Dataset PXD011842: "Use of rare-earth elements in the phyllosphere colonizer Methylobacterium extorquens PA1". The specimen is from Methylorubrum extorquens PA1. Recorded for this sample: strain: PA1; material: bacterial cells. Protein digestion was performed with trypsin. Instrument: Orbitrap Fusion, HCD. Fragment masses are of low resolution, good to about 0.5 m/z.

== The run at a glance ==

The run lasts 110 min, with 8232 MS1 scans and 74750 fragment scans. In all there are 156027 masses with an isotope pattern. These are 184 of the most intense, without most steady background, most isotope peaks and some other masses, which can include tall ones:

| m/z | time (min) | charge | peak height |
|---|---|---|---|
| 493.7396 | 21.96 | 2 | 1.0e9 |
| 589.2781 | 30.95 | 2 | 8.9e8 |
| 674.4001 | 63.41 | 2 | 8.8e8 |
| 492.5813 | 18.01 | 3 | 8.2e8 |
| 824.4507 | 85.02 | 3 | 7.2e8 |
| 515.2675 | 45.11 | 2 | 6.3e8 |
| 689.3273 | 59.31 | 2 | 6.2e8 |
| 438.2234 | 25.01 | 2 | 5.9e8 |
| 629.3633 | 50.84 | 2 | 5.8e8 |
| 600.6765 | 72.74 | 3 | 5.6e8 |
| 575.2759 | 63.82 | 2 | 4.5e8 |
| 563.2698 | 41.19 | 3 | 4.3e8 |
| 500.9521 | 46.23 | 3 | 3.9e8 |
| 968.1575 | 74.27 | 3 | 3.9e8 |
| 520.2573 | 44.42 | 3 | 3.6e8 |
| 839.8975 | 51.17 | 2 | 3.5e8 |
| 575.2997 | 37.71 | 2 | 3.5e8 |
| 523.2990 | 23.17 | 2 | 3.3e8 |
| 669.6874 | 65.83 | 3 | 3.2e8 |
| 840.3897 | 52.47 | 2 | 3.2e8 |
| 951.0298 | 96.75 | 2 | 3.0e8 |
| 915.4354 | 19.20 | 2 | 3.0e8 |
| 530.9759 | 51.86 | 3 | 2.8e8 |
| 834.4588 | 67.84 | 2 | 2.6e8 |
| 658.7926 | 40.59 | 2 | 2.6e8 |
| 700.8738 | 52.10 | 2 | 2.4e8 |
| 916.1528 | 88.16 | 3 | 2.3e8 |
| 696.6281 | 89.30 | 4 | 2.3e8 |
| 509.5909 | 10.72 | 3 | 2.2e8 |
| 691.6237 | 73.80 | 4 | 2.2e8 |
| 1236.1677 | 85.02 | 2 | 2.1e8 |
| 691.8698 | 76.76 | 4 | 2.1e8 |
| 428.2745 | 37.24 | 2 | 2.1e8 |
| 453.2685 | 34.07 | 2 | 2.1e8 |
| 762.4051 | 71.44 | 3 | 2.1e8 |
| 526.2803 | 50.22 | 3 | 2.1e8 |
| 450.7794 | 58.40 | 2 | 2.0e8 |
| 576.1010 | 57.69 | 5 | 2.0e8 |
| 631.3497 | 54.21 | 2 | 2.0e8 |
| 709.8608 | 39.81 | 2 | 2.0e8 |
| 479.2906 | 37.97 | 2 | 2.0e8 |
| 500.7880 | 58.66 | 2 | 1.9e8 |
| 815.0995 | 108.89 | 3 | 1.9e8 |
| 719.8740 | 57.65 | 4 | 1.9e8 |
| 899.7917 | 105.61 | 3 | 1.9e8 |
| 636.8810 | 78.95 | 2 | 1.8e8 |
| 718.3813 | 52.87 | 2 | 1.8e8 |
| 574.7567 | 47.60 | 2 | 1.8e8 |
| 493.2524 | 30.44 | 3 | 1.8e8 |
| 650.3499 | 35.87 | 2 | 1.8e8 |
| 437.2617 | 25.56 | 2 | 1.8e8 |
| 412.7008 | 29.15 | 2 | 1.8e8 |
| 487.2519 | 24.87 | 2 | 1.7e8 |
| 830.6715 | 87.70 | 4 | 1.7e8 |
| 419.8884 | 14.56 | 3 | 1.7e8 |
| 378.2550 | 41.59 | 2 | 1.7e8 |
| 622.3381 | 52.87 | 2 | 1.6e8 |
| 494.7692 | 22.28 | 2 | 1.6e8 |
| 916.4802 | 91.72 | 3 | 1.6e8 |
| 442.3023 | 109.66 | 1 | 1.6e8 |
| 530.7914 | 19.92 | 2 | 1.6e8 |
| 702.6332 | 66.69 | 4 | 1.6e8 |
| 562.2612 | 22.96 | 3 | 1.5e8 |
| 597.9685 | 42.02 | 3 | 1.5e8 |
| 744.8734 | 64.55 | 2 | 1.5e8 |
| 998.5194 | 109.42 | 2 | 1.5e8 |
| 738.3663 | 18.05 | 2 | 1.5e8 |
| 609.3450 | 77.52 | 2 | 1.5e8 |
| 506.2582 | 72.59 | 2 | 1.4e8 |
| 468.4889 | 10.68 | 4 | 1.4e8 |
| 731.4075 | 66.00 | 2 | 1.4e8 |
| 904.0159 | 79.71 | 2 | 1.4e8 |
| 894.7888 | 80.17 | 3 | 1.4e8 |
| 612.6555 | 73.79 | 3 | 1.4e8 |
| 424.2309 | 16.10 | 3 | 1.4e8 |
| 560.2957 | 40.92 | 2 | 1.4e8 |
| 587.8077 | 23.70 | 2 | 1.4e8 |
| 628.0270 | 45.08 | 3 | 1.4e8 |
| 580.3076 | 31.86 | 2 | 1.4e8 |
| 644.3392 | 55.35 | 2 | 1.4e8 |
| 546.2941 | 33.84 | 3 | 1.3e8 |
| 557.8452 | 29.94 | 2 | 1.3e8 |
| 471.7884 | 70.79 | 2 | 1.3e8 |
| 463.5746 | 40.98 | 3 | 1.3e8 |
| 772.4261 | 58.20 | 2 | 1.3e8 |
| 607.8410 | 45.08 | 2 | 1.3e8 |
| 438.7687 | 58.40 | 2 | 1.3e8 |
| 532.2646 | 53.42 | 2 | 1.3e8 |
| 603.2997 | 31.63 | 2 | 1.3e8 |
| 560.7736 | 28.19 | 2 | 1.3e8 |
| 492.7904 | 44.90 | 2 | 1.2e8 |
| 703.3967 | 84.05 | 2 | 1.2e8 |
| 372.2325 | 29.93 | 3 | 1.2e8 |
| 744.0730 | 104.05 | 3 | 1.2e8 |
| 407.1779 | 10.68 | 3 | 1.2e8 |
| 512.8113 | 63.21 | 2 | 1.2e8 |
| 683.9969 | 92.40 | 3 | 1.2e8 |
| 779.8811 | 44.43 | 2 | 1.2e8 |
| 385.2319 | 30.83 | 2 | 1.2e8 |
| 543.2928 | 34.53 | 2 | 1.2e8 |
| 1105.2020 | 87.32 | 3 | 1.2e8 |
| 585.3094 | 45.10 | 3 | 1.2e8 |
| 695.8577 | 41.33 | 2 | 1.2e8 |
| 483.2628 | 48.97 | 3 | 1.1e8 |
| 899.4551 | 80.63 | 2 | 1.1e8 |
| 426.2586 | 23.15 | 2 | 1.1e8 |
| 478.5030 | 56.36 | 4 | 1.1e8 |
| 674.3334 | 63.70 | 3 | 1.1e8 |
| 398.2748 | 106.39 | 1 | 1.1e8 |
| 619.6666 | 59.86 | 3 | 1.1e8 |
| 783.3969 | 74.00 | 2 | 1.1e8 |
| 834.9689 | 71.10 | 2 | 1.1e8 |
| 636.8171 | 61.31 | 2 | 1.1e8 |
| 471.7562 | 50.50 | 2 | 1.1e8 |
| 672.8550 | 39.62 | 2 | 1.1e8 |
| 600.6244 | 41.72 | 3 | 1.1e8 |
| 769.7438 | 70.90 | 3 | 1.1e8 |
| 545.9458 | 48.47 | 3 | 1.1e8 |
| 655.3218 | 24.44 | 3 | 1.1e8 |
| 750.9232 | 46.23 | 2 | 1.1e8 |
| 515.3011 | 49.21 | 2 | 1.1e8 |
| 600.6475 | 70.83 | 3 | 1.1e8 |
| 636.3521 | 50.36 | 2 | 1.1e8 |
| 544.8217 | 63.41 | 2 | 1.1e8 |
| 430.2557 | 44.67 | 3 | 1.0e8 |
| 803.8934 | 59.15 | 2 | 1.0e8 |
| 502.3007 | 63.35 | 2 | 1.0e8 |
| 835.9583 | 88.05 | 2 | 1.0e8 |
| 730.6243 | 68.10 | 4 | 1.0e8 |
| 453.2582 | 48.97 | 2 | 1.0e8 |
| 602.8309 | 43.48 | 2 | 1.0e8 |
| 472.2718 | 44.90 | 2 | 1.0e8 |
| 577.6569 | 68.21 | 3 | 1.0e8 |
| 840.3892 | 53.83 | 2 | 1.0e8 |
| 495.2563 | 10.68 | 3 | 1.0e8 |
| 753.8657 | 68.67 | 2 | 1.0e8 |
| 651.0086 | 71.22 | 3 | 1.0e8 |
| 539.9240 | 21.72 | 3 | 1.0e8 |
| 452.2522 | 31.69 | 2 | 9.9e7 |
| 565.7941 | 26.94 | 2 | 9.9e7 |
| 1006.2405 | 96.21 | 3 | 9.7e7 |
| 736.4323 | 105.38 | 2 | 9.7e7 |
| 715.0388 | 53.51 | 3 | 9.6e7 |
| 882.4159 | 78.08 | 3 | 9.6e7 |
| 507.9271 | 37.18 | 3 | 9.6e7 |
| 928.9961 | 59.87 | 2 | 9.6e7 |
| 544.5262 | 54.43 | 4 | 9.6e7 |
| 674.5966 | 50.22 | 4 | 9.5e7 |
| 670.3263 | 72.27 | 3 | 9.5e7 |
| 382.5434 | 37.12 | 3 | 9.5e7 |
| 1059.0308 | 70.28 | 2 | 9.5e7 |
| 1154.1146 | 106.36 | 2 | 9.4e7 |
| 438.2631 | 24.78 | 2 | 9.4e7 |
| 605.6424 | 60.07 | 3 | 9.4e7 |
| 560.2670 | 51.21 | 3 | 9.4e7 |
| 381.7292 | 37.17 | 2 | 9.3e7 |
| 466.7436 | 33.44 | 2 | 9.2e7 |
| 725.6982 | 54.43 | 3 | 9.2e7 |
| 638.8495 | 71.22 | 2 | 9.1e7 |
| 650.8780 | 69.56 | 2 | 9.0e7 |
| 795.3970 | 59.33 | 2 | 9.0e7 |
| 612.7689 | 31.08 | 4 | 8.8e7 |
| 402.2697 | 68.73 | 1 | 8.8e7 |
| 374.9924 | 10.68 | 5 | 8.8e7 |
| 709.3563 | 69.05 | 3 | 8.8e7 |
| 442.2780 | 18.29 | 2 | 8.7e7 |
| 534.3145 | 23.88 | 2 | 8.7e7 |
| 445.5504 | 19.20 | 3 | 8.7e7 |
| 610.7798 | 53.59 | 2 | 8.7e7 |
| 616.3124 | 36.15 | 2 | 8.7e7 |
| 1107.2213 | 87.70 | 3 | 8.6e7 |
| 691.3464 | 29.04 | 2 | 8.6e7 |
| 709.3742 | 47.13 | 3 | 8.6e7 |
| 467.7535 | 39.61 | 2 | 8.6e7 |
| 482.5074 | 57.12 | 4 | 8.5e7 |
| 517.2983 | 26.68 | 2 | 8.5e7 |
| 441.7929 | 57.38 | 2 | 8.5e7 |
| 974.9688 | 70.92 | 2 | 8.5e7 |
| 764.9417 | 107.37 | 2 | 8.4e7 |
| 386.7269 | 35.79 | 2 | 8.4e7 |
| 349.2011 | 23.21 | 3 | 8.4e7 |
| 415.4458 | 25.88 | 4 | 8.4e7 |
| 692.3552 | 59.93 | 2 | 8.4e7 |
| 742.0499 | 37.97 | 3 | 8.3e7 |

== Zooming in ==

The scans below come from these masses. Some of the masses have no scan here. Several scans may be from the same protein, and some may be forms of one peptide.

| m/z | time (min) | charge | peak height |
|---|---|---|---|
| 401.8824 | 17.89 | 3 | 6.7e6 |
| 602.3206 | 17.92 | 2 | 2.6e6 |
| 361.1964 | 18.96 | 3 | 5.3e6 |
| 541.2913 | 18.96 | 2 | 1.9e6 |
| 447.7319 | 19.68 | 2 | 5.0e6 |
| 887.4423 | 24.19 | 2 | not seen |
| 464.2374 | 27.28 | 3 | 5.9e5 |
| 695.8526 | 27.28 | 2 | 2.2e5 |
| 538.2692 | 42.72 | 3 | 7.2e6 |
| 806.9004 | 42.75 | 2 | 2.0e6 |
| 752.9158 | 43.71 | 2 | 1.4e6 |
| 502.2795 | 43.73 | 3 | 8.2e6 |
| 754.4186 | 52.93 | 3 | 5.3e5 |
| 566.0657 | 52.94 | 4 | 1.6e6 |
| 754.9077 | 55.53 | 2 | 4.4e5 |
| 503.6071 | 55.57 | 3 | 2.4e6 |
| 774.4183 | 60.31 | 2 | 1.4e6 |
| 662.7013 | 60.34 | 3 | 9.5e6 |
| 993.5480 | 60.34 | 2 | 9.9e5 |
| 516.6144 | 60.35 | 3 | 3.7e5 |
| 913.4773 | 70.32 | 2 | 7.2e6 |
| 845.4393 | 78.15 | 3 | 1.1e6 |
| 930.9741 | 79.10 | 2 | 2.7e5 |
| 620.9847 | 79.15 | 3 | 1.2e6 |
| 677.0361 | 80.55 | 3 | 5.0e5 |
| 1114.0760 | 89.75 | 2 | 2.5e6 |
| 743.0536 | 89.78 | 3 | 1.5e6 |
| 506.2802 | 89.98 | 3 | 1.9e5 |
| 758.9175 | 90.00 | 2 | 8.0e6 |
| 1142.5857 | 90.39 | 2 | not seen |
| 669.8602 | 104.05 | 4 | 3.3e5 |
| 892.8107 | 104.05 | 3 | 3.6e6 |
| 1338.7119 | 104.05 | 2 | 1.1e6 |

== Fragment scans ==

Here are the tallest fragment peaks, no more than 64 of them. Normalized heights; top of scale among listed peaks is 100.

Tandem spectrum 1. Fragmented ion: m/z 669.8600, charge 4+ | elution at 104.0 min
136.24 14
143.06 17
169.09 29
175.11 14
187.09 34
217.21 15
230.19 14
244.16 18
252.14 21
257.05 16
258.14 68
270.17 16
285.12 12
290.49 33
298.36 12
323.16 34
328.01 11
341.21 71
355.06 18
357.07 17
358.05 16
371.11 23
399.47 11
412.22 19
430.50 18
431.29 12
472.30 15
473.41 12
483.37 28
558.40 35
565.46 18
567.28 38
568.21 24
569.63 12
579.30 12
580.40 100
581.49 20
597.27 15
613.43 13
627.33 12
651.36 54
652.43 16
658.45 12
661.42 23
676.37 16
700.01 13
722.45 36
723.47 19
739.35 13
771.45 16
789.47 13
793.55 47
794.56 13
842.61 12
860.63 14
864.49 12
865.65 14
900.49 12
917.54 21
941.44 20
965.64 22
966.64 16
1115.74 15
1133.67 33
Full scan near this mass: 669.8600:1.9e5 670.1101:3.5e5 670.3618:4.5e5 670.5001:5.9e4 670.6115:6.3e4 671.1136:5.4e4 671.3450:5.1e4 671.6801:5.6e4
First choice: AWLTGFLAGLDAAAGQPATAAAAPAAPPK
Probability correct: 0.99
Other possibilities: -
Protein: Sulfite reductase [NADPH] flavoprotein alpha-component (cysJ, A0A2N9ASB8, Methylorubrum extorquens)
Ions assigned: a2 230.19, y2 244.16, b2 258.14, y3-H2O 323.16, y3 341.21, y4 412.22, b4 472.30, y5 483.37, y13++ 567.28, y6 580.40, y6 M+1 581.49, y7 651.36, y7 M+1 652.43, b6-H2O 658.45, b6 676.37, y8 722.45, y8 M+1 723.47, b7-H2O 771.45, b7 789.47, y9 793.55, y9 M+1 794.56, b8 860.63, y10 864.49, b9 917.54, y11 965.64, y11 M+1 966.64, y13 1133.67

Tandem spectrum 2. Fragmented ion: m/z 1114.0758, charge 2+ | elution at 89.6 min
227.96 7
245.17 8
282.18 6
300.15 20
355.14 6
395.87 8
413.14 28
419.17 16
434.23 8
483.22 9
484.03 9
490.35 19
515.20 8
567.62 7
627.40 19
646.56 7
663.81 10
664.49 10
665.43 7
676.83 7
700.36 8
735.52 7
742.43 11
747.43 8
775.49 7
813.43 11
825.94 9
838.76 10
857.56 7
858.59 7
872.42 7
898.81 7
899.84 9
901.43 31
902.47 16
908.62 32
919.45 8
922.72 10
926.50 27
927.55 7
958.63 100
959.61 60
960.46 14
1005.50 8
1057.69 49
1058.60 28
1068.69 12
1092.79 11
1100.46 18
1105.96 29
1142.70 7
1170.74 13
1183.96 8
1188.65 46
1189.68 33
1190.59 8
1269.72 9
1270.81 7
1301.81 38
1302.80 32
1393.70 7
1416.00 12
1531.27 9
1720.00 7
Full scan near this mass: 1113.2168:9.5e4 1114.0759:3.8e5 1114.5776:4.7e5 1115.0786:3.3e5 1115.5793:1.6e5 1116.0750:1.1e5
First choice: LPSDPSTDIIMVGPGTGVAPFR
Probability correct: 0.99
Other possibilities: -
Protein: Sulfite reductase [NADPH] flavoprotein alpha-component (cysJ, A0A2N9ASB8, Methylorubrum extorquens)
Ions assigned: b4 413.14, y3 419.17, y4 490.35, y6 646.56, y7 747.43, b8 813.43, y9 901.43, y9 M+1 902.47, b9 926.50, b9 M+1 927.55, y10 958.63, y10 M+1 959.61, y11 1057.69, y11 M+1 1058.60, precursor-NH3++ 1105.96, a11 1142.70, b11 or y12-H2O 1170.74, y12 1188.65, y12 M+1 1189.68, b12 1269.72, b12 M+1 1270.81, y13 1301.81, y13 M+1 1302.80, b18-H2O 1720.00

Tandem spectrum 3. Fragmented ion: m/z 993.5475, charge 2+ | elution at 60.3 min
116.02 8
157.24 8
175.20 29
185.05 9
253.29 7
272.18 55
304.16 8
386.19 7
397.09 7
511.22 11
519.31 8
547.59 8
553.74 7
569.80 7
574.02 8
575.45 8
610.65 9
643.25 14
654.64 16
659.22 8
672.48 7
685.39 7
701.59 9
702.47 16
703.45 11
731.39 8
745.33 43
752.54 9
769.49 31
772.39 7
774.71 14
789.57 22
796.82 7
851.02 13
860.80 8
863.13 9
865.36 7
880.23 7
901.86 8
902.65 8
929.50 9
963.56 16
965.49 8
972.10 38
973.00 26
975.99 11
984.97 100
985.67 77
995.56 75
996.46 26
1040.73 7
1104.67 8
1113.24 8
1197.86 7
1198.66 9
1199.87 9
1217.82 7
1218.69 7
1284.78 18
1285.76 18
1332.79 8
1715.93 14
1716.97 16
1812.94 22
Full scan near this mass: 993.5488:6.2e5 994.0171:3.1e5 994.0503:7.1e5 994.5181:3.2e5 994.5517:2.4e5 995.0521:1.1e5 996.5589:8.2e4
First choice: ALLAERDITTLSPTTVER
Probability correct: 0.99
Other possibilities: -
Protein: Sulfite reductase [NADPH] flavoprotein alpha-component (cysJ, A0A2N9ASB8, Methylorubrum extorquens)
Ions assigned: y1 175.20, y2 304.16, y3-NH3 386.19, b6 654.64, y6-NH3 685.39, y6 702.47, y13++ 745.33, b7-NH3 752.54, b7 769.49, y7-NH3 772.39, y7 789.57, y16++ 901.86, b9-H2O 965.49, precursor-H2O++ 984.97, y10 1104.67, b11 1197.86, y11 1217.82, y11 M+1 1218.69, b12 1284.78, b12 M+1 1285.76, y12 1332.79

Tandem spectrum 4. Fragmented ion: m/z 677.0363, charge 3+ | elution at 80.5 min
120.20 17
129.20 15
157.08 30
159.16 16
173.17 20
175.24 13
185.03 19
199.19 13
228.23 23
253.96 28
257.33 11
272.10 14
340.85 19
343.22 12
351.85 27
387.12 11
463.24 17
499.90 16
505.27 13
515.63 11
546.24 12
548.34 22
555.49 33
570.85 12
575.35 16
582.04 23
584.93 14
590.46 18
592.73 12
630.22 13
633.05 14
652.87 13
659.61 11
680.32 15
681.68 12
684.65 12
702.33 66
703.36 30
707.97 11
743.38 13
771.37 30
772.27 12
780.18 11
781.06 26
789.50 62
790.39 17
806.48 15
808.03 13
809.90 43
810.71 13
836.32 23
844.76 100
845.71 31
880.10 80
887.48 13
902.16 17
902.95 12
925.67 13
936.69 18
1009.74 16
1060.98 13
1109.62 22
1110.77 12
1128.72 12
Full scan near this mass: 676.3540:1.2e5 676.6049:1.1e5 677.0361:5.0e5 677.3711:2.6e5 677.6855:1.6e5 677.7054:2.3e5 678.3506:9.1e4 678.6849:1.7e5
First choice: [Carbamyl]-ALLAERDITTLSPTTVER
Probability correct: 0.35
Other possibilities: -
Protein: Sulfite reductase [NADPH] flavoprotein alpha-component (cysJ, A0A2N9ASB8, Methylorubrum extorquens), if the peptide is right
Ions assigned: y1-H2O 157.08, y1 175.24, b2 228.23, y6++ 351.85, b8++ 463.24, b10-H2O++ 555.49, b6-NH3 680.32, y6 702.33, y6 M+1 703.36, y7-H2O 771.37, y7-H2O M+1 772.27, y7 789.50, y7 M+1 790.39, y14++ 809.90, y15++ 844.76, b8 925.67, b10-H2O 1109.62, b10-H2O M+1 1110.77

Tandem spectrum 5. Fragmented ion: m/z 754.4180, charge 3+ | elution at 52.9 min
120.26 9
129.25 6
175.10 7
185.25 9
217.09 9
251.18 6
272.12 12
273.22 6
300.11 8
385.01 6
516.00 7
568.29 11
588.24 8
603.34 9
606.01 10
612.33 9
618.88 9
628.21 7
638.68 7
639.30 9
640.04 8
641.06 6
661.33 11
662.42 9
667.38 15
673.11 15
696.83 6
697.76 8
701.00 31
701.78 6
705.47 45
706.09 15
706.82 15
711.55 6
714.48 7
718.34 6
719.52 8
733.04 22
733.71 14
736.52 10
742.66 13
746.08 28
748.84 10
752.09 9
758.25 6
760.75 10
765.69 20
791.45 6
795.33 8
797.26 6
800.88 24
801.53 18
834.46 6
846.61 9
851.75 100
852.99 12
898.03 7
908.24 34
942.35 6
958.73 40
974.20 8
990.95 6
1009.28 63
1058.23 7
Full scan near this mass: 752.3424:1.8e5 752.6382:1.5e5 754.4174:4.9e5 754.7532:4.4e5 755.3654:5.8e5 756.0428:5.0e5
First choice: FPTTLTAEHLNTVTRPLPPR
Probability correct: 0.99
Other possibilities: -
Protein: Sulfite reductase [NADPH] flavoprotein alpha-component (cysJ, A0A2N9ASB8, Methylorubrum extorquens)
Ions assigned: y1 175.10, y3++ 185.25, a2 217.09, y2 272.12, y15+++ 568.29, y16+++ 606.01, b6 661.33, y18+++ 673.11, y12++ 701.00, y19+++ 705.47, b7-H2O 714.48, y13++ 765.69, y14++ 800.88, y15++ 851.75, y16++ 908.24, y17++ 958.73, y18++ 1009.28

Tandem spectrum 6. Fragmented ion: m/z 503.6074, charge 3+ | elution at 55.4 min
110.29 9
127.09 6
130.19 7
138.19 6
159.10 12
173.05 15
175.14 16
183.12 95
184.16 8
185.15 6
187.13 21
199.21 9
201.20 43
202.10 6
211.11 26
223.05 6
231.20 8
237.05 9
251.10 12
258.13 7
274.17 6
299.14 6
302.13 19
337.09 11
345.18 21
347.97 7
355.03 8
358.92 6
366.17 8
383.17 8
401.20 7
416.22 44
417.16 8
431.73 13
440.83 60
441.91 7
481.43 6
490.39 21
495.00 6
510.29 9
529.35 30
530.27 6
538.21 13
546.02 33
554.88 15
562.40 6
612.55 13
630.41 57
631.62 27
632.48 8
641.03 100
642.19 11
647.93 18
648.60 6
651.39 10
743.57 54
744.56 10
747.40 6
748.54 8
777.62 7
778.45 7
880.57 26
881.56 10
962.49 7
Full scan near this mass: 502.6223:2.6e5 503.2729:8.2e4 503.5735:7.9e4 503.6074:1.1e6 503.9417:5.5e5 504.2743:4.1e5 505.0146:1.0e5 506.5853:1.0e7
First choice: EVGDEVHLTIAAVR
Probability correct: 0.99
Other possibilities: -
Protein: Sulfite reductase [NADPH] flavoprotein alpha-component (cysJ, A0A2N9ASB8, Methylorubrum extorquens)
Ions assigned: y3++ 173.05, y1 175.14, a2 201.20, b2-H2O 211.11, a3 258.13, y2 274.17, y3 345.18, b4-H2O 383.17, b4 401.20, y4 416.22, y4 M+1 417.16, y8++ 440.83, y9-H2O++ 481.43, y9++ 490.39, y5 529.35, b5 530.27, y10-H2O++ 546.02, y10++ 554.88, y11++ 612.55, y6 630.41, y12++ 641.03, y7 743.57, y7 M+1 744.56, y8 880.57, y8 M+1 881.56

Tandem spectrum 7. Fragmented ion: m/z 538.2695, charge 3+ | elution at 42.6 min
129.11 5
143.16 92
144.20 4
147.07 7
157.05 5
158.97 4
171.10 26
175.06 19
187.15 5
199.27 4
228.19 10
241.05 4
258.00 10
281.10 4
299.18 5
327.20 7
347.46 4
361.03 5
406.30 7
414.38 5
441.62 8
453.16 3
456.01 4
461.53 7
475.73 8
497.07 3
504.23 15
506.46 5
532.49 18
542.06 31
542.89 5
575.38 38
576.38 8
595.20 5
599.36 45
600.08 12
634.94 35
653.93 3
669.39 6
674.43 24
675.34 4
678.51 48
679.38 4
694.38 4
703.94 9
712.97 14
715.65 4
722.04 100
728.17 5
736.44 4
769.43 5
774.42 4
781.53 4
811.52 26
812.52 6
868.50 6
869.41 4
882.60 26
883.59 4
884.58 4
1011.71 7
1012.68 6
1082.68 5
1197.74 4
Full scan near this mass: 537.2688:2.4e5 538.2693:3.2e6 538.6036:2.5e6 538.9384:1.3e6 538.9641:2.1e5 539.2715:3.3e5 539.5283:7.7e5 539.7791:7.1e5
First choice: GLSSADAEAHVASLER
Probability correct: 0.99
Other possibilities: -
Protein: Sulfite reductase [NADPH] flavoprotein alpha-component (cysJ, A0A2N9ASB8, Methylorubrum extorquens)
Ions assigned: a2 143.16, b2 171.10, y1 175.06, b3 258.00, b4-H2O 327.20, y7++ 406.30, y8++ 441.62, y14-H2O+++ 475.73, y4 504.23, y9++ 506.46, precursor-H2O+++ 532.49, y10++ 542.06, y5 575.38, y5 M+1 576.38, y11++ 599.36, y12++ 634.94, y6 674.43, y6 M+1 675.34, y13++ 678.51, y14-H2O++ 712.97, y14++ 722.04, y7 811.52, y7 M+1 812.52, y8 882.60, y8 M+1 883.59, y9 1011.71, y10 1082.68, y11 1197.74

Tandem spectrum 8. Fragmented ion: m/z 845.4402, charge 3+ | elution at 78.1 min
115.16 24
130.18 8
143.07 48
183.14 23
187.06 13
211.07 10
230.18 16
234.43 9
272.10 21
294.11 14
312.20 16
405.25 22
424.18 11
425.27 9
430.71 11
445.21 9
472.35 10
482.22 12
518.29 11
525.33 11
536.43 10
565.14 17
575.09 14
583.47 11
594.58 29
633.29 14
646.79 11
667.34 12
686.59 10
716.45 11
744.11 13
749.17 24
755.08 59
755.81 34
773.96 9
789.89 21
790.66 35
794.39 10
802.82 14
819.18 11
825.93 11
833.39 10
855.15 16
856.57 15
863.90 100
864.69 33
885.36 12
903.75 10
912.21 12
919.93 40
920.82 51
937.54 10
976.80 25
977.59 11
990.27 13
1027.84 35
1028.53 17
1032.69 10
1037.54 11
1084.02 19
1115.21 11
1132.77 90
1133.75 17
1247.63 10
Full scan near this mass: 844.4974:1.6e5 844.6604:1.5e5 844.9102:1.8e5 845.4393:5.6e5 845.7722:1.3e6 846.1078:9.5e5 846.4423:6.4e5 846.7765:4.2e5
First choice: AAEPLTILFASESGNSEKLAGDVSK
Probability correct: 0.90
Other possibilities: -
Protein: Sulfite reductase [NADPH] flavoprotein alpha-component (cysJ, A0A2N9ASB8, Methylorubrum extorquens)
Ions assigned: a2 115.16, b2 143.07, b3 272.10, b5 482.22, b6 583.47, y13++ 646.79, y16++ 789.89, y17++ 863.90, y18++ 919.93, y19++ 976.80, b10 1027.84, y21++ 1084.02

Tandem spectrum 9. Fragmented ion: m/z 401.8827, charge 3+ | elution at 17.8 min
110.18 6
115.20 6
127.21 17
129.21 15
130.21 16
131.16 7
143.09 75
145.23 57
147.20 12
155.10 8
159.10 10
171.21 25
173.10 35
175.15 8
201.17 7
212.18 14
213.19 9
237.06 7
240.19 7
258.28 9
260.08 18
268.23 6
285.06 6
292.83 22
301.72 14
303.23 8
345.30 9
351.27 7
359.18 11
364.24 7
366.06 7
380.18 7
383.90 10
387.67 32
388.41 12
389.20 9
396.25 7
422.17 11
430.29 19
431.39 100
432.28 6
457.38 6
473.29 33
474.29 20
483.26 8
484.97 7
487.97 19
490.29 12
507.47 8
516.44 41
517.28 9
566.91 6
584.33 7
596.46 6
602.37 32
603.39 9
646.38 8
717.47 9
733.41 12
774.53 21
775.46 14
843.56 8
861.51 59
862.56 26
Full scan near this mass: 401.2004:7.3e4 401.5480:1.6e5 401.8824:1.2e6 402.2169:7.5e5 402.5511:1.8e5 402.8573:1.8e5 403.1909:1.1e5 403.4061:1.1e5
First choice: ATGLSGDEGLRK
Probability correct: 0.99
Other possibilities: -
Protein: Sulfite reductase [NADPH] flavoprotein alpha-component (cysJ, A0A2N9ASB8, Methylorubrum extorquens)
Ions assigned: y1-H2O 129.21, a2 145.23, y1 147.20, b2-H2O 155.10, b2 173.10, b3-H2O 212.18, b7++ or y5++ 301.72, y2 303.23, y6++ 359.18, y7++ 387.67, b5 430.29, y8++ 431.39, y4 473.29, y9++ 487.97, y10-H2O++ 507.47, y10++ 516.44, y11++ 566.91, y5 or b7 602.37, y6 717.47, y7 774.53, y8-H2O 843.56, y8 861.51, y8 M+1 862.56

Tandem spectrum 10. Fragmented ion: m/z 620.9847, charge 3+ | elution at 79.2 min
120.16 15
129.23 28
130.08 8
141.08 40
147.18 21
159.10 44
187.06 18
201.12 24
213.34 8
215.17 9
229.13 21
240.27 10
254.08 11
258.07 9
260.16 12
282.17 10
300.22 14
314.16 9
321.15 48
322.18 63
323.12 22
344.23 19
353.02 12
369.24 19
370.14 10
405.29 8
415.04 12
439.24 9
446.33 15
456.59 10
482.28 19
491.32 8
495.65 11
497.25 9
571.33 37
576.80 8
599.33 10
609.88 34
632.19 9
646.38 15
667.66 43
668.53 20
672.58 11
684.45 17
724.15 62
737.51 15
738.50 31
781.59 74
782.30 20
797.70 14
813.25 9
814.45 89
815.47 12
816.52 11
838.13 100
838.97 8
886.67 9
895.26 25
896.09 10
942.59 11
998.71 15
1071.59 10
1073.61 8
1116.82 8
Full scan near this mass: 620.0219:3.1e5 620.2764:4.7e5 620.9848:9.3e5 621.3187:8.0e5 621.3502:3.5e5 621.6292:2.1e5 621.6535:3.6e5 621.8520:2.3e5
First choice: ADLDLDFEKPAAEWIK
Probability correct: 0.99
Other possibilities: -
Protein: a variant or close relative of Sulfite reductase [NADPH] flavoprotein alpha-component (cysJ, A0A2N9ASB8, Methylorubrum extorquens)
Ions assigned: imm. F 120.16, y1 147.18, imm. W 159.10, b2 187.06, y2 260.16, b3-H2O 282.17, b3 300.22, b6++ 322.18, b4 415.04, y3 446.33, b11-H2O++ 599.33, y10++ 609.88, y5 646.38, y11++ 667.66, y12++ 724.15, y13++ 781.59, y7 814.45, y7 M+1 815.47, y14++ 838.13, y8 942.59, y9 1071.59

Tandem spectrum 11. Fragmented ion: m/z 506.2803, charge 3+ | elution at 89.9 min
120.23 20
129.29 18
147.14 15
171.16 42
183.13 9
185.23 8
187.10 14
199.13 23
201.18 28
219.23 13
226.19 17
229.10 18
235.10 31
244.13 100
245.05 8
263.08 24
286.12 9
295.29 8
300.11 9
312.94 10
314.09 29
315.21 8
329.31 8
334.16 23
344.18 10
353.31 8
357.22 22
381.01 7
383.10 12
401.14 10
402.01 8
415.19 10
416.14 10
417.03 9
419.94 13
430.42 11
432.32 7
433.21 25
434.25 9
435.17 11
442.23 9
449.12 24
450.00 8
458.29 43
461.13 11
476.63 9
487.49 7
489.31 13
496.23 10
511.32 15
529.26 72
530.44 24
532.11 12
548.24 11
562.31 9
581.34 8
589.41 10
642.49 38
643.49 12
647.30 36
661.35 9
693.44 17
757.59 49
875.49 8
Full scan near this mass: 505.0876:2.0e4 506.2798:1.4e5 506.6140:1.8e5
First choice: VVDFADLDLATLPK
Probability correct: 0.99
Other possibilities: -
Protein: Sulfite reductase [NADPH] flavoprotein alpha-component (cysJ, A0A2N9ASB8, Methylorubrum extorquens)
Ions assigned: y1 147.14, a2 171.16, b2 199.13, y2-H2O 226.19, y2 244.13, a3 286.12, b3 314.09, y3 357.22, b7++ 381.01, a4 433.21, y4 458.29, y5-H2O 511.32, y5 529.26, y6 642.49, y6 M+1 643.49, b6 647.30, y7 757.59, b8 875.49

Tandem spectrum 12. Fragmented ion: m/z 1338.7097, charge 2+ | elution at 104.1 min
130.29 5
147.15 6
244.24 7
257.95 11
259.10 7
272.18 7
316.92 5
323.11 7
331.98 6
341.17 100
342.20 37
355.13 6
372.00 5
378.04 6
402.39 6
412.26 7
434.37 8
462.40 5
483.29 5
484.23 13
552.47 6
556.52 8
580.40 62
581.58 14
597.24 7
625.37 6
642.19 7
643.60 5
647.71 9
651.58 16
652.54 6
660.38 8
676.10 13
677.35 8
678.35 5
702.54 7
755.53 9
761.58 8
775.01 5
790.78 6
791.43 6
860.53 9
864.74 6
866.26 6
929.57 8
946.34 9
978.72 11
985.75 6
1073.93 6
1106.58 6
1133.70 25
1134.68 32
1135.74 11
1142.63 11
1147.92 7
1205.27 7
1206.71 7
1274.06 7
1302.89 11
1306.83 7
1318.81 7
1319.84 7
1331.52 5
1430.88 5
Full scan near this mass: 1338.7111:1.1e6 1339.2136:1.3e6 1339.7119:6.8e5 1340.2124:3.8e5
Same neutral mass as scan 1, in a different charge state and at about the same time. Recurring here: scan 1's y2, y3, y4, y5, y6, y7, y10 and y13.
First choice: AWLTGFLAGLDAAAGQPATAAAAPAAPPK
Probability correct: 0.99
Other possibilities: -
Protein: Sulfite reductase [NADPH] flavoprotein alpha-component (cysJ, A0A2N9ASB8, Methylorubrum extorquens)
Ions assigned: y1 147.15, y2 244.24, b2 257.95, y3 341.17, y4 412.26, y5 483.29, y6 580.40, y6 M+1 581.58, y7 651.58, y7 M+1 652.54, a7 761.58, b8 860.53, y10 864.74, y13 1133.70, y15 1318.81, y15 M+1 1319.84

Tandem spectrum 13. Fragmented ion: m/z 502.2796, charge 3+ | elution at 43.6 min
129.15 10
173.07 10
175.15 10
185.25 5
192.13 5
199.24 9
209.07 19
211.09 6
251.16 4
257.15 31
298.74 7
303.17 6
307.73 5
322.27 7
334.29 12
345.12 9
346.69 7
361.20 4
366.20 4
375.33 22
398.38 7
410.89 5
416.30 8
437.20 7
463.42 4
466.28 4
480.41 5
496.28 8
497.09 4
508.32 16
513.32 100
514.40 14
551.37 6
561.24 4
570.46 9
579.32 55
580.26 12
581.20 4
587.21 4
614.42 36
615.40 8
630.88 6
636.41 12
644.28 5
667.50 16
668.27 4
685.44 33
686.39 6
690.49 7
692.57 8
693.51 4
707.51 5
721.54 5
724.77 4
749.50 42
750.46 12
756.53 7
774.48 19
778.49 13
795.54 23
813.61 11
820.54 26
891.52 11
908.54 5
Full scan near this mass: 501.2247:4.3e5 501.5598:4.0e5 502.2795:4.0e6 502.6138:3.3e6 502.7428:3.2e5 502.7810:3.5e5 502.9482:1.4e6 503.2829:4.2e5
First choice: AHLDAALGAATPIQR
Probability correct: 0.99
Other possibilities: -
Protein: Sulfite reductase [NADPH] flavoprotein alpha-component (cysJ, A0A2N9ASB8, Methylorubrum extorquens)
Ions assigned: y1 175.15, b2 209.07, y4++ 257.15, y2 303.17, y5++ 307.73, b3 322.27, b7++ 346.69, b8++ 375.33, b9++ 410.89, y3 416.30, b5 508.32, y4 513.32, y4 M+1 514.40, a6 551.37, b6 579.32, b6 M+1 580.26, y5 614.42, y5 M+1 615.40, y6-H2O 667.50, y6 685.44, y6 M+1 686.39, b8 749.50, b8 M+1 750.46, y7 756.53, y8-H2O 795.54, y8 813.61, b9 820.54, b10 891.52, y9-H2O 908.54

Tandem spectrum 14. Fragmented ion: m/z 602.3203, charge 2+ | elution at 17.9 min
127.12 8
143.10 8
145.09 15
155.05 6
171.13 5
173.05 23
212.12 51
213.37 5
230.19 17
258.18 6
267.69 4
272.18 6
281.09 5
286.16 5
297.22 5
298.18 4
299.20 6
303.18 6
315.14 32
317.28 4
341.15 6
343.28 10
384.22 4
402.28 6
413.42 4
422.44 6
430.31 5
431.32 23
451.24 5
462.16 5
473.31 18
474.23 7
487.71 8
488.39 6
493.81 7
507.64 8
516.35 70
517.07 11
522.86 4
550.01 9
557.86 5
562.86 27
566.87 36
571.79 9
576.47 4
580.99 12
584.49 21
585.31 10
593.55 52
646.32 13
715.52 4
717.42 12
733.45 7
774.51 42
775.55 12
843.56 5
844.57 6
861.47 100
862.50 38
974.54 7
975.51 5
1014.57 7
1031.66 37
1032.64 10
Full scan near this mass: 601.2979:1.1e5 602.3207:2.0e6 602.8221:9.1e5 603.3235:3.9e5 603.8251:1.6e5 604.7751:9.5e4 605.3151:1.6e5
The same neutral mass as scan 9, in a different charge state and at about the same time. The peaks in common include that scan's y4, y6, y7, y8, y8++, y9++, y10++ and y11++.
First choice: ATGLSGDEGLRK
Probability correct: 0.99
Other possibilities: -
Protein: Sulfite reductase [NADPH] flavoprotein alpha-component (cysJ, A0A2N9ASB8, Methylorubrum extorquens)
Ions assigned: a2 145.09, b2-H2O 155.05, b2 173.05, b3-H2O 212.12, b3 230.19, y2-NH3 286.16, y2 303.18, b4 343.28, a5 402.28, b5 430.31, y8++ 431.32, y4 473.31, y4 M+1 474.23, y9++ 487.71, y10++ 516.35, y11++ 566.87, precursor-H2O++ 593.55, y6 717.42, y7 774.51, y7 M+1 775.55, y8-H2O 843.56, y8 861.47, y8 M+1 862.50, y9 974.54, y9 M+1 975.51, y10-NH3 1014.57, y10 1031.66, y10 M+1 1032.64

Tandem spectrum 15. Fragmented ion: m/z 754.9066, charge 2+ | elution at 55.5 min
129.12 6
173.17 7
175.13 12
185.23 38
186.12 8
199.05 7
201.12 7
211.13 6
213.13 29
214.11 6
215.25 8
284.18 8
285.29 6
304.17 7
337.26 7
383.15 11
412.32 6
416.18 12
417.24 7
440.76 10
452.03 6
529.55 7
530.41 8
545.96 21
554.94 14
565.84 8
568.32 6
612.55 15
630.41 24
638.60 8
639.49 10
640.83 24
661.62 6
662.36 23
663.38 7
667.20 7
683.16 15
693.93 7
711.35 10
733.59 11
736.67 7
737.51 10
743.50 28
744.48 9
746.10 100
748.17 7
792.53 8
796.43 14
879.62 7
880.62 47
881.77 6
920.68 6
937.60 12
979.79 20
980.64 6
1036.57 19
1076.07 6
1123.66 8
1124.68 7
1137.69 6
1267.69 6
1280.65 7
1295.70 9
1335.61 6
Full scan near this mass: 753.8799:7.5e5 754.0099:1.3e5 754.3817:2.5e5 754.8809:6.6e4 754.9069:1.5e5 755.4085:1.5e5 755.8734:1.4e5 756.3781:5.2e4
The same neutral mass as scan 6, in a different charge state and at about the same time. Recurring here: that scan's y4, y5, y6, y7, y8, y10++, y11++ and y12++.
First choice: EVGDEVHLTIAAVR
Probability correct: 0.99
Other possibilities: -
Protein: Sulfite reductase [NADPH] flavoprotein alpha-component (cysJ, A0A2N9ASB8, Methylorubrum extorquens)
Ions assigned: y1 175.13, a2 201.12, b2-H2O 211.13, b4-H2O 383.15, y4 416.18, y5 529.55, b5 530.41, y10-H2O++ 545.96, y10++ 554.94, y11++ 612.55, y6 630.41, y12++ 640.83, y7 743.50, y7 M+1 744.48, precursor-H2O++ 746.10, y8 880.62, y8 M+1 881.77, y9 979.79, y9 M+1 980.64, y12 1280.65

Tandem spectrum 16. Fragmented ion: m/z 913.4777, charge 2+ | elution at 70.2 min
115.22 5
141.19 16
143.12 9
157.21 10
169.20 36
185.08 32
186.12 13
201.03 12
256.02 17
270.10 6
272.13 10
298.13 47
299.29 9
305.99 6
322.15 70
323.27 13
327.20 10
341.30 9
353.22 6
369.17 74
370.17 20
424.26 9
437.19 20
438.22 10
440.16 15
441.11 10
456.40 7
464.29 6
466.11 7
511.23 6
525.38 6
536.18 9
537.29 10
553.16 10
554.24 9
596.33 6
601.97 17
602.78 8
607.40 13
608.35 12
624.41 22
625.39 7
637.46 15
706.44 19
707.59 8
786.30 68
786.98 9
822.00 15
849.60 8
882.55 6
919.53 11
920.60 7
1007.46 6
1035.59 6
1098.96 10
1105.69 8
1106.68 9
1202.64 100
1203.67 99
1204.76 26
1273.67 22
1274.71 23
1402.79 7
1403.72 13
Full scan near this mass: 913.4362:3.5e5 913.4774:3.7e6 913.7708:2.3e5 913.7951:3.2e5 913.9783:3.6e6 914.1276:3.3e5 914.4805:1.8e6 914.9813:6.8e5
First choice: ALAPAEAPADNVVAVDFR
Probability correct: 0.99
Other possibilities: -
Protein: Sulfite reductase [NADPH] flavoprotein alpha-component (cysJ, A0A2N9ASB8, Methylorubrum extorquens)
Ions assigned: a2 or y1-H2O 157.21, b2 185.08, b3 256.02, y2 322.15, b4 353.22, b5 424.26, y3 437.19, a6 525.38, y4 536.18, b6 or y10++ 553.16, a7 596.33, y11++ 601.97, y5 607.40, b7 624.41, b7 M+1 625.39, y12++ 637.46, y6 706.44, y6 M+1 707.59, y15++ 786.30, y8 919.53, y8 M+1 920.60, y10 1105.69, y11 1202.64, y12 1273.67, y13 1402.79

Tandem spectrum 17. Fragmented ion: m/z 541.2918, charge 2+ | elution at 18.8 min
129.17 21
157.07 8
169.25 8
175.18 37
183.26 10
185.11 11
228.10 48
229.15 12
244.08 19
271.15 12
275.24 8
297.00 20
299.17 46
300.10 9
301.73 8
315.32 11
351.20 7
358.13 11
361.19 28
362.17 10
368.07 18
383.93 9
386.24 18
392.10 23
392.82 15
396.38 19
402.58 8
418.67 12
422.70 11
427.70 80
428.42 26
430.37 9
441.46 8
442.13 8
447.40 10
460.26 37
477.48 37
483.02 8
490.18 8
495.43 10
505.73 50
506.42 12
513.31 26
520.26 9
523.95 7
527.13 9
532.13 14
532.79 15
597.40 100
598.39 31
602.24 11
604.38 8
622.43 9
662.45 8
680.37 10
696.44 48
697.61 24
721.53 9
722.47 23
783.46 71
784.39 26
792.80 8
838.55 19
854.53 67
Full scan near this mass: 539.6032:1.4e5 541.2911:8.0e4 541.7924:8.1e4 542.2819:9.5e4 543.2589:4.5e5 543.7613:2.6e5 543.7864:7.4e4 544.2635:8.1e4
First choice: AGVASVHVADR
Probability correct: 0.99
Other possibilities: -
Protein: Sulfite reductase [NADPH] flavoprotein alpha-component (cysJ, A0A2N9ASB8, Methylorubrum extorquens)
Ions assigned: b2 129.17, y1-H2O 157.07, y1 175.18, b3 228.10, a4 271.15, b4 or y5++ 299.17, y3 361.19, b5 386.24, y8++ 427.70, y4 460.26, y9++ 477.48, y10++ 505.73, y5 597.40, y5 M+1 598.39, b7-H2O 604.38, b7 622.43, y6 696.44, y6 M+1 697.61, b8 721.53, y7 783.46, y7 M+1 784.39, y8 854.53

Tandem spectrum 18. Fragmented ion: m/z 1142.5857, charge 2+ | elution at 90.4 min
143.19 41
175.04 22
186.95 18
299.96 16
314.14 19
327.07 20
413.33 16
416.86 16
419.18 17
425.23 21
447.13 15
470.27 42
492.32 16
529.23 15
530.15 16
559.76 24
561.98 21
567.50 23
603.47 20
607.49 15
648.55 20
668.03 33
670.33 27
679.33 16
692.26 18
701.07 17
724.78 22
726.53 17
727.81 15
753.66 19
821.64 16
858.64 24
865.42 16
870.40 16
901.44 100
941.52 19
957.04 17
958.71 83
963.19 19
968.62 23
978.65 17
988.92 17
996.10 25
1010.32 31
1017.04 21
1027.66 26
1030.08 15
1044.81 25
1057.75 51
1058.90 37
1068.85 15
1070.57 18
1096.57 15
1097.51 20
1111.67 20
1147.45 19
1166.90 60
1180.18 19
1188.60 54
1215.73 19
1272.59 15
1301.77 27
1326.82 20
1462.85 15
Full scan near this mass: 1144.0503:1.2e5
First choice: [Carbamidomethyl]-LPSDPSTDIIMVGPGTGVAPFR
Probability correct: 0.35
Other possibilities: -
Protein: Sulfite reductase [NADPH] flavoprotein alpha-component (cysJ, A0A2N9ASB8, Methylorubrum extorquens), if the peptide is right
Ions assigned: a1 143.19, y1 175.04, a3 327.07, y3 419.18, b4 470.27, b5 567.50, b8 870.40, y9 901.44, y10-NH3 941.52, y10 958.71, y11 1057.75, y11 M+1 1058.90, b10 1096.57, y12 1188.60, y13 1301.77, b12 1326.82, b14-H2O 1462.85

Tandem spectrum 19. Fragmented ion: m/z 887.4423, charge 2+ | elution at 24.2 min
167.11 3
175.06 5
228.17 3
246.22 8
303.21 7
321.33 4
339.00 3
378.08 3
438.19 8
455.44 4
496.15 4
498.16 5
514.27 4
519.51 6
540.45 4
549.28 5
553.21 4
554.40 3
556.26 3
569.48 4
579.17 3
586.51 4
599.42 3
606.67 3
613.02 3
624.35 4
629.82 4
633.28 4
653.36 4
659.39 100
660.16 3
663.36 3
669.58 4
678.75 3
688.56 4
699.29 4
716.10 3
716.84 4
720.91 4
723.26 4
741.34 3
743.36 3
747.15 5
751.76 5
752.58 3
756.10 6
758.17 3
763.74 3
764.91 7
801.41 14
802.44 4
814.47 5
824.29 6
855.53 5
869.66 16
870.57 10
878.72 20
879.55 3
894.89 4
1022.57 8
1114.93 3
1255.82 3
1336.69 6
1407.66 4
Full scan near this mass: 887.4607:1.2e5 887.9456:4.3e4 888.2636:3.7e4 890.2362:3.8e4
First choice: ATGHADAQKFVESGEVK
Probability correct: 0.99
Other possibilities: -
Protein: Sulfite reductase [NADPH] flavoprotein alpha-component (cysJ, A0A2N9ASB8, Methylorubrum extorquens)
Ions assigned: y2-H2O 228.17, y2 246.22, b5 438.19, b6 553.21, b7 624.35, y15++ 801.41, precursor-H2O++ 878.72, y9 1022.57, y12 1336.69, y13 1407.66

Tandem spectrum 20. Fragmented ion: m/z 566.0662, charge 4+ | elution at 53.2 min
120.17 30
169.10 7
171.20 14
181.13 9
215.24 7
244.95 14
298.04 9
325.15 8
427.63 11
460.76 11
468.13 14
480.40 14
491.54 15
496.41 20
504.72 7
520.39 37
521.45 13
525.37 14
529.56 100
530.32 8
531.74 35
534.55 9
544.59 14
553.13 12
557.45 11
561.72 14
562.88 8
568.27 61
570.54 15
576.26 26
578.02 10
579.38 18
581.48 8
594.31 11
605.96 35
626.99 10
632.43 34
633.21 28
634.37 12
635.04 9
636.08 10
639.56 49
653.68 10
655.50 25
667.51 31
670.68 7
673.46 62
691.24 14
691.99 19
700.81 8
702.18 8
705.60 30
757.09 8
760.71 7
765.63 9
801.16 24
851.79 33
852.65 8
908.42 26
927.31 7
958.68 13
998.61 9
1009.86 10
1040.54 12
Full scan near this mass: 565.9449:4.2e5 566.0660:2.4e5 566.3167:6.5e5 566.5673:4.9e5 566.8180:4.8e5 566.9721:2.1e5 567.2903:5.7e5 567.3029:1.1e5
The same neutral mass as scan 5, in a different charge state and at about the same time. Recurring here: scan 5's y14++, y15++, y15+++, y16++, y16+++, y17++, y18+++ and y19+++.
First choice: FPTTLTAEHLNTVTRPLPPR
Probability correct: 0.99
Other possibilities: -
Protein: Sulfite reductase [NADPH] flavoprotein alpha-component (cysJ, A0A2N9ASB8, Methylorubrum extorquens)
Ions assigned: imm. F 120.17, b2 244.95, y14+++ 534.55, y15+++ 568.27, y10++ 576.26, y5 579.38, b16+++ 594.31, y16+++ 605.96, y11++ 632.43, y17+++ 639.56, y18+++ 673.46, y12++ 700.81, y19+++ 705.60, y13++ 765.63, y14++ 801.16, y15++ 851.79, y16++ 908.42, y17++ 958.68, b9 998.61

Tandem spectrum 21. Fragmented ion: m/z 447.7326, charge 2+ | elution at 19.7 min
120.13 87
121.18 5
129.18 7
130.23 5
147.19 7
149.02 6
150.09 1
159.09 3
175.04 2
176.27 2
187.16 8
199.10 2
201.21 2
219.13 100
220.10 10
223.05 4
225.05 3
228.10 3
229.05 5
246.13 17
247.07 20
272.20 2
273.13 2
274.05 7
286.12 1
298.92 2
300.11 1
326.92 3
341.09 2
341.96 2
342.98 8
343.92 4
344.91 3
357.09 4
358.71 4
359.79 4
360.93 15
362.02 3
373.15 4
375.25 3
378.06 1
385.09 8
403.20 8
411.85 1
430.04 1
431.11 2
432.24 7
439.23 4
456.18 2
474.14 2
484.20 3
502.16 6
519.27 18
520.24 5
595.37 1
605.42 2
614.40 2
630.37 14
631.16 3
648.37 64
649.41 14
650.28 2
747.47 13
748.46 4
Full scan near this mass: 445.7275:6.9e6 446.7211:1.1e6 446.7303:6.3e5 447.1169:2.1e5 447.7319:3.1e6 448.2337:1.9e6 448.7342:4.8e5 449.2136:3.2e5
First choice: FVESGEVK
Probability correct: 0.99
Other possibilities: -
Protein: Sulfite reductase [NADPH] flavoprotein alpha-component (cysJ, A0A2N9ASB8, Methylorubrum extorquens)
Ions assigned: y1-H2O 129.18, y1 147.19, a2 219.13, y2 246.13, b2 247.07, y3 375.25, y4 432.24, y5 519.27, b5 520.24, y6-H2O 630.37, y6 648.37, y6 M+1 649.41, y7 747.47

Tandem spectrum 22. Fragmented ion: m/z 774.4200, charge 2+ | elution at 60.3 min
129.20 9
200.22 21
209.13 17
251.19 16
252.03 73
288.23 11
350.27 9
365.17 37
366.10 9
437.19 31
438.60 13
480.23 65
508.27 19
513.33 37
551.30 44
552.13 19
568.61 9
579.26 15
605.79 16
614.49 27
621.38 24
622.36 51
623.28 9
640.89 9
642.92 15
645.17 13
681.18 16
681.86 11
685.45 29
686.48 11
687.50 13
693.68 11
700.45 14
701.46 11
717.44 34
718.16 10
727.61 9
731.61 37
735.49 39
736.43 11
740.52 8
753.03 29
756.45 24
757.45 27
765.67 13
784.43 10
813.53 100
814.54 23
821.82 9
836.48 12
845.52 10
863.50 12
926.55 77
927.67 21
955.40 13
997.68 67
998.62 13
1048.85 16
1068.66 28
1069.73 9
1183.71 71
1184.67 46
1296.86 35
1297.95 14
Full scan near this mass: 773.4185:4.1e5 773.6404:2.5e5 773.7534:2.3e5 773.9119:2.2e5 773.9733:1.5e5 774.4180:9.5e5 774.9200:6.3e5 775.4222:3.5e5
Relative to scan 13, the neutral mass is about 43.01 Da heavier. Shared peaks include that scan's y4, y5, y6, y7 and y8. Moved by the same mass: that scan's b2 to 252.03, b3 to 365.17, b5 to 551.30, b6 to 622.36, b9 to 863.50.
First choice: [Carbamyl]-AHLDAALGAATPIQR
Probability correct: 0.90
Other possibilities: -
Protein: Sulfite reductase [NADPH] flavoprotein alpha-component (cysJ, A0A2N9ASB8, Methylorubrum extorquens)
Ions assigned: b2 252.03, b3 365.17, b3 M+1 366.10, b4 480.23, y4 513.33, b5 551.30, b5 M+1 552.13, y5 614.49, b6 622.36, b6 M+1 623.28, y6 685.45, y6 M+1 686.48, b14++ 687.50, y14++ or b7-H2O 717.44, b7 735.49, b7 M+1 736.43, y7 756.45, precursor-H2O++ 765.67, y8 813.53, y8 M+1 814.54, b9-H2O 845.52, b9 863.50, y9 926.55, y9 M+1 927.67, y10 997.68, y10 M+1 998.62, y11 1068.66, y11 M+1 1069.73, y12 1183.71, y12 M+1 1184.67, y13 1296.86, y13 M+1 1297.95

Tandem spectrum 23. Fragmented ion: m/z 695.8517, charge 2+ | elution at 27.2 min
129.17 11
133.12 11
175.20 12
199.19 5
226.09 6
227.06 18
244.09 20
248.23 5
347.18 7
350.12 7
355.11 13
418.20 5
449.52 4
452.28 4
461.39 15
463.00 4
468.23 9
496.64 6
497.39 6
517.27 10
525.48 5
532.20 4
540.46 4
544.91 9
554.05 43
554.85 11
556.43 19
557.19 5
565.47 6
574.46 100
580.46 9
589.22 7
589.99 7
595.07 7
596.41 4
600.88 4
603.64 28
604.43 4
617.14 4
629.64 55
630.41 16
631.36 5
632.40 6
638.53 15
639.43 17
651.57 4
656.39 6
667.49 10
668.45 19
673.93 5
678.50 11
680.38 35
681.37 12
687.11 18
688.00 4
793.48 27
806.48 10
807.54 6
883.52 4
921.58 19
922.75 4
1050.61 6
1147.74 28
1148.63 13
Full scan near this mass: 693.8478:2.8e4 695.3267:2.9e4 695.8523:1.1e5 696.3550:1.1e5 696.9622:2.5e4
First choice: DQPEKIYVQDR
Probability correct: 0.99
Other possibilities: -
Protein: Sulfite reductase [NADPH] flavoprotein alpha-component (cysJ, A0A2N9ASB8, Methylorubrum extorquens)
Ions assigned: y1 175.20, b2-H2O 226.09, b2-NH3 227.06, b2 244.09, y3 418.20, y7++ 461.39, y4 517.27, y9++ 574.46, y10-H2O++ 629.64, y10++ 638.53, y5 680.38, y5 M+1 681.37, precursor-H2O++ 687.11, y6 793.48, y7 921.58, y7 M+1 922.75, y8 1050.61, y9 1147.74, y9 M+1 1148.63

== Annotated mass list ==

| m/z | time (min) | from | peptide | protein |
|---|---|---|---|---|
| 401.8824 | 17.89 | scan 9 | ATGLSGDEGLRK | cysJ |
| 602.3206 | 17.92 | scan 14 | ATGLSGDEGLRK | cysJ |
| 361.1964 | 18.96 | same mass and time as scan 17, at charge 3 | AGVASVHVADR | cysJ |
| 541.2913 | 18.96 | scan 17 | AGVASVHVADR | cysJ |
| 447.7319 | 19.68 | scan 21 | FVESGEVK | cysJ |
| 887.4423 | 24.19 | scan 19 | ATGHADAQKFVESGEVK | cysJ |
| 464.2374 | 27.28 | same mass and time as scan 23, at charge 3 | DQPEKIYVQDR | cysJ |
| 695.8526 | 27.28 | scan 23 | DQPEKIYVQDR | cysJ |
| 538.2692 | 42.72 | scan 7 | GLSSADAEAHVASLER | cysJ |
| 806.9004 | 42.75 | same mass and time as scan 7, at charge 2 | GLSSADAEAHVASLER | cysJ |
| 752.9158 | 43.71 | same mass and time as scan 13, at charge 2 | AHLDAALGAATPIQR | cysJ |
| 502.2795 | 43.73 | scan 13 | AHLDAALGAATPIQR | cysJ |
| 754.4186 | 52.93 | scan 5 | FPTTLTAEHLNTVTRPLPPR | cysJ |
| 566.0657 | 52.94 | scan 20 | FPTTLTAEHLNTVTRPLPPR | cysJ |
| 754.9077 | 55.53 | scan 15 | EVGDEVHLTIAAVR | cysJ |
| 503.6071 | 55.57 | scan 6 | EVGDEVHLTIAAVR | cysJ |
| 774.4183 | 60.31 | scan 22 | [Carbamyl]-AHLDAALGAATPIQR | cysJ |
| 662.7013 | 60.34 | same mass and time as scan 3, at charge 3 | ALLAERDITTLSPTTVER | cysJ |
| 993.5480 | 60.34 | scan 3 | ALLAERDITTLSPTTVER | cysJ |
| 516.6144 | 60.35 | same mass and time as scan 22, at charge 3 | [Carbamyl]-AHLDAALGAATPIQR | cysJ |
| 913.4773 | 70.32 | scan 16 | ALAPAEAPADNVVAVDFR | cysJ |
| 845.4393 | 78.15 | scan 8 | AAEPLTILFASESGNSEKLAGDVSK | cysJ |
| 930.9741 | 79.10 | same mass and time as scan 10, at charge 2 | ADLDLDFEKPAAEWIK | a variant or close relative of cysJ |
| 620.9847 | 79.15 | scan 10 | ADLDLDFEKPAAEWIK | a variant or close relative of cysJ |
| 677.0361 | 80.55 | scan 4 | [Carbamyl]-ALLAERDITTLSPTTVER (only a guess) | cysJ, if the peptide is right |
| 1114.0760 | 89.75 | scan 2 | LPSDPSTDIIMVGPGTGVAPFR | cysJ |
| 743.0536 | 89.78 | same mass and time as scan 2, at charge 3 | LPSDPSTDIIMVGPGTGVAPFR | cysJ |
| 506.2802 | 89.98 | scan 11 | VVDFADLDLATLPK | cysJ |
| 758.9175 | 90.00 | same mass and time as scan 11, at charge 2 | VVDFADLDLATLPK | cysJ |
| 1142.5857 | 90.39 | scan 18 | [Carbamidomethyl]-LPSDPSTDIIMVGPGTGVAPFR (only a guess) | cysJ, if the peptide is right |
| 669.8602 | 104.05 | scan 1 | AWLTGFLAGLDAAAGQPATAAAAPAAPPK | cysJ |
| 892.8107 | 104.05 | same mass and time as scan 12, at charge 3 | AWLTGFLAGLDAAAGQPATAAAAPAAPPK | cysJ |
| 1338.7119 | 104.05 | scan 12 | AWLTGFLAGLDAAAGQPATAAAAPAAPPK | cysJ |

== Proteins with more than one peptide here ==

- Scans 1, 2, 3, 5, 6, 7, 8, 9, 10, 11, 12, 13, 14, 15, 16, 17, 19, 20, 21, 22 and 23: 16 peptides of Sulfite reductase [NADPH] flavoprotein alpha-component (cysJ, A0A2N9ASB8, Methylorubrum extorquens) or of its close relatives. Scans 4 and 18 may belong here too.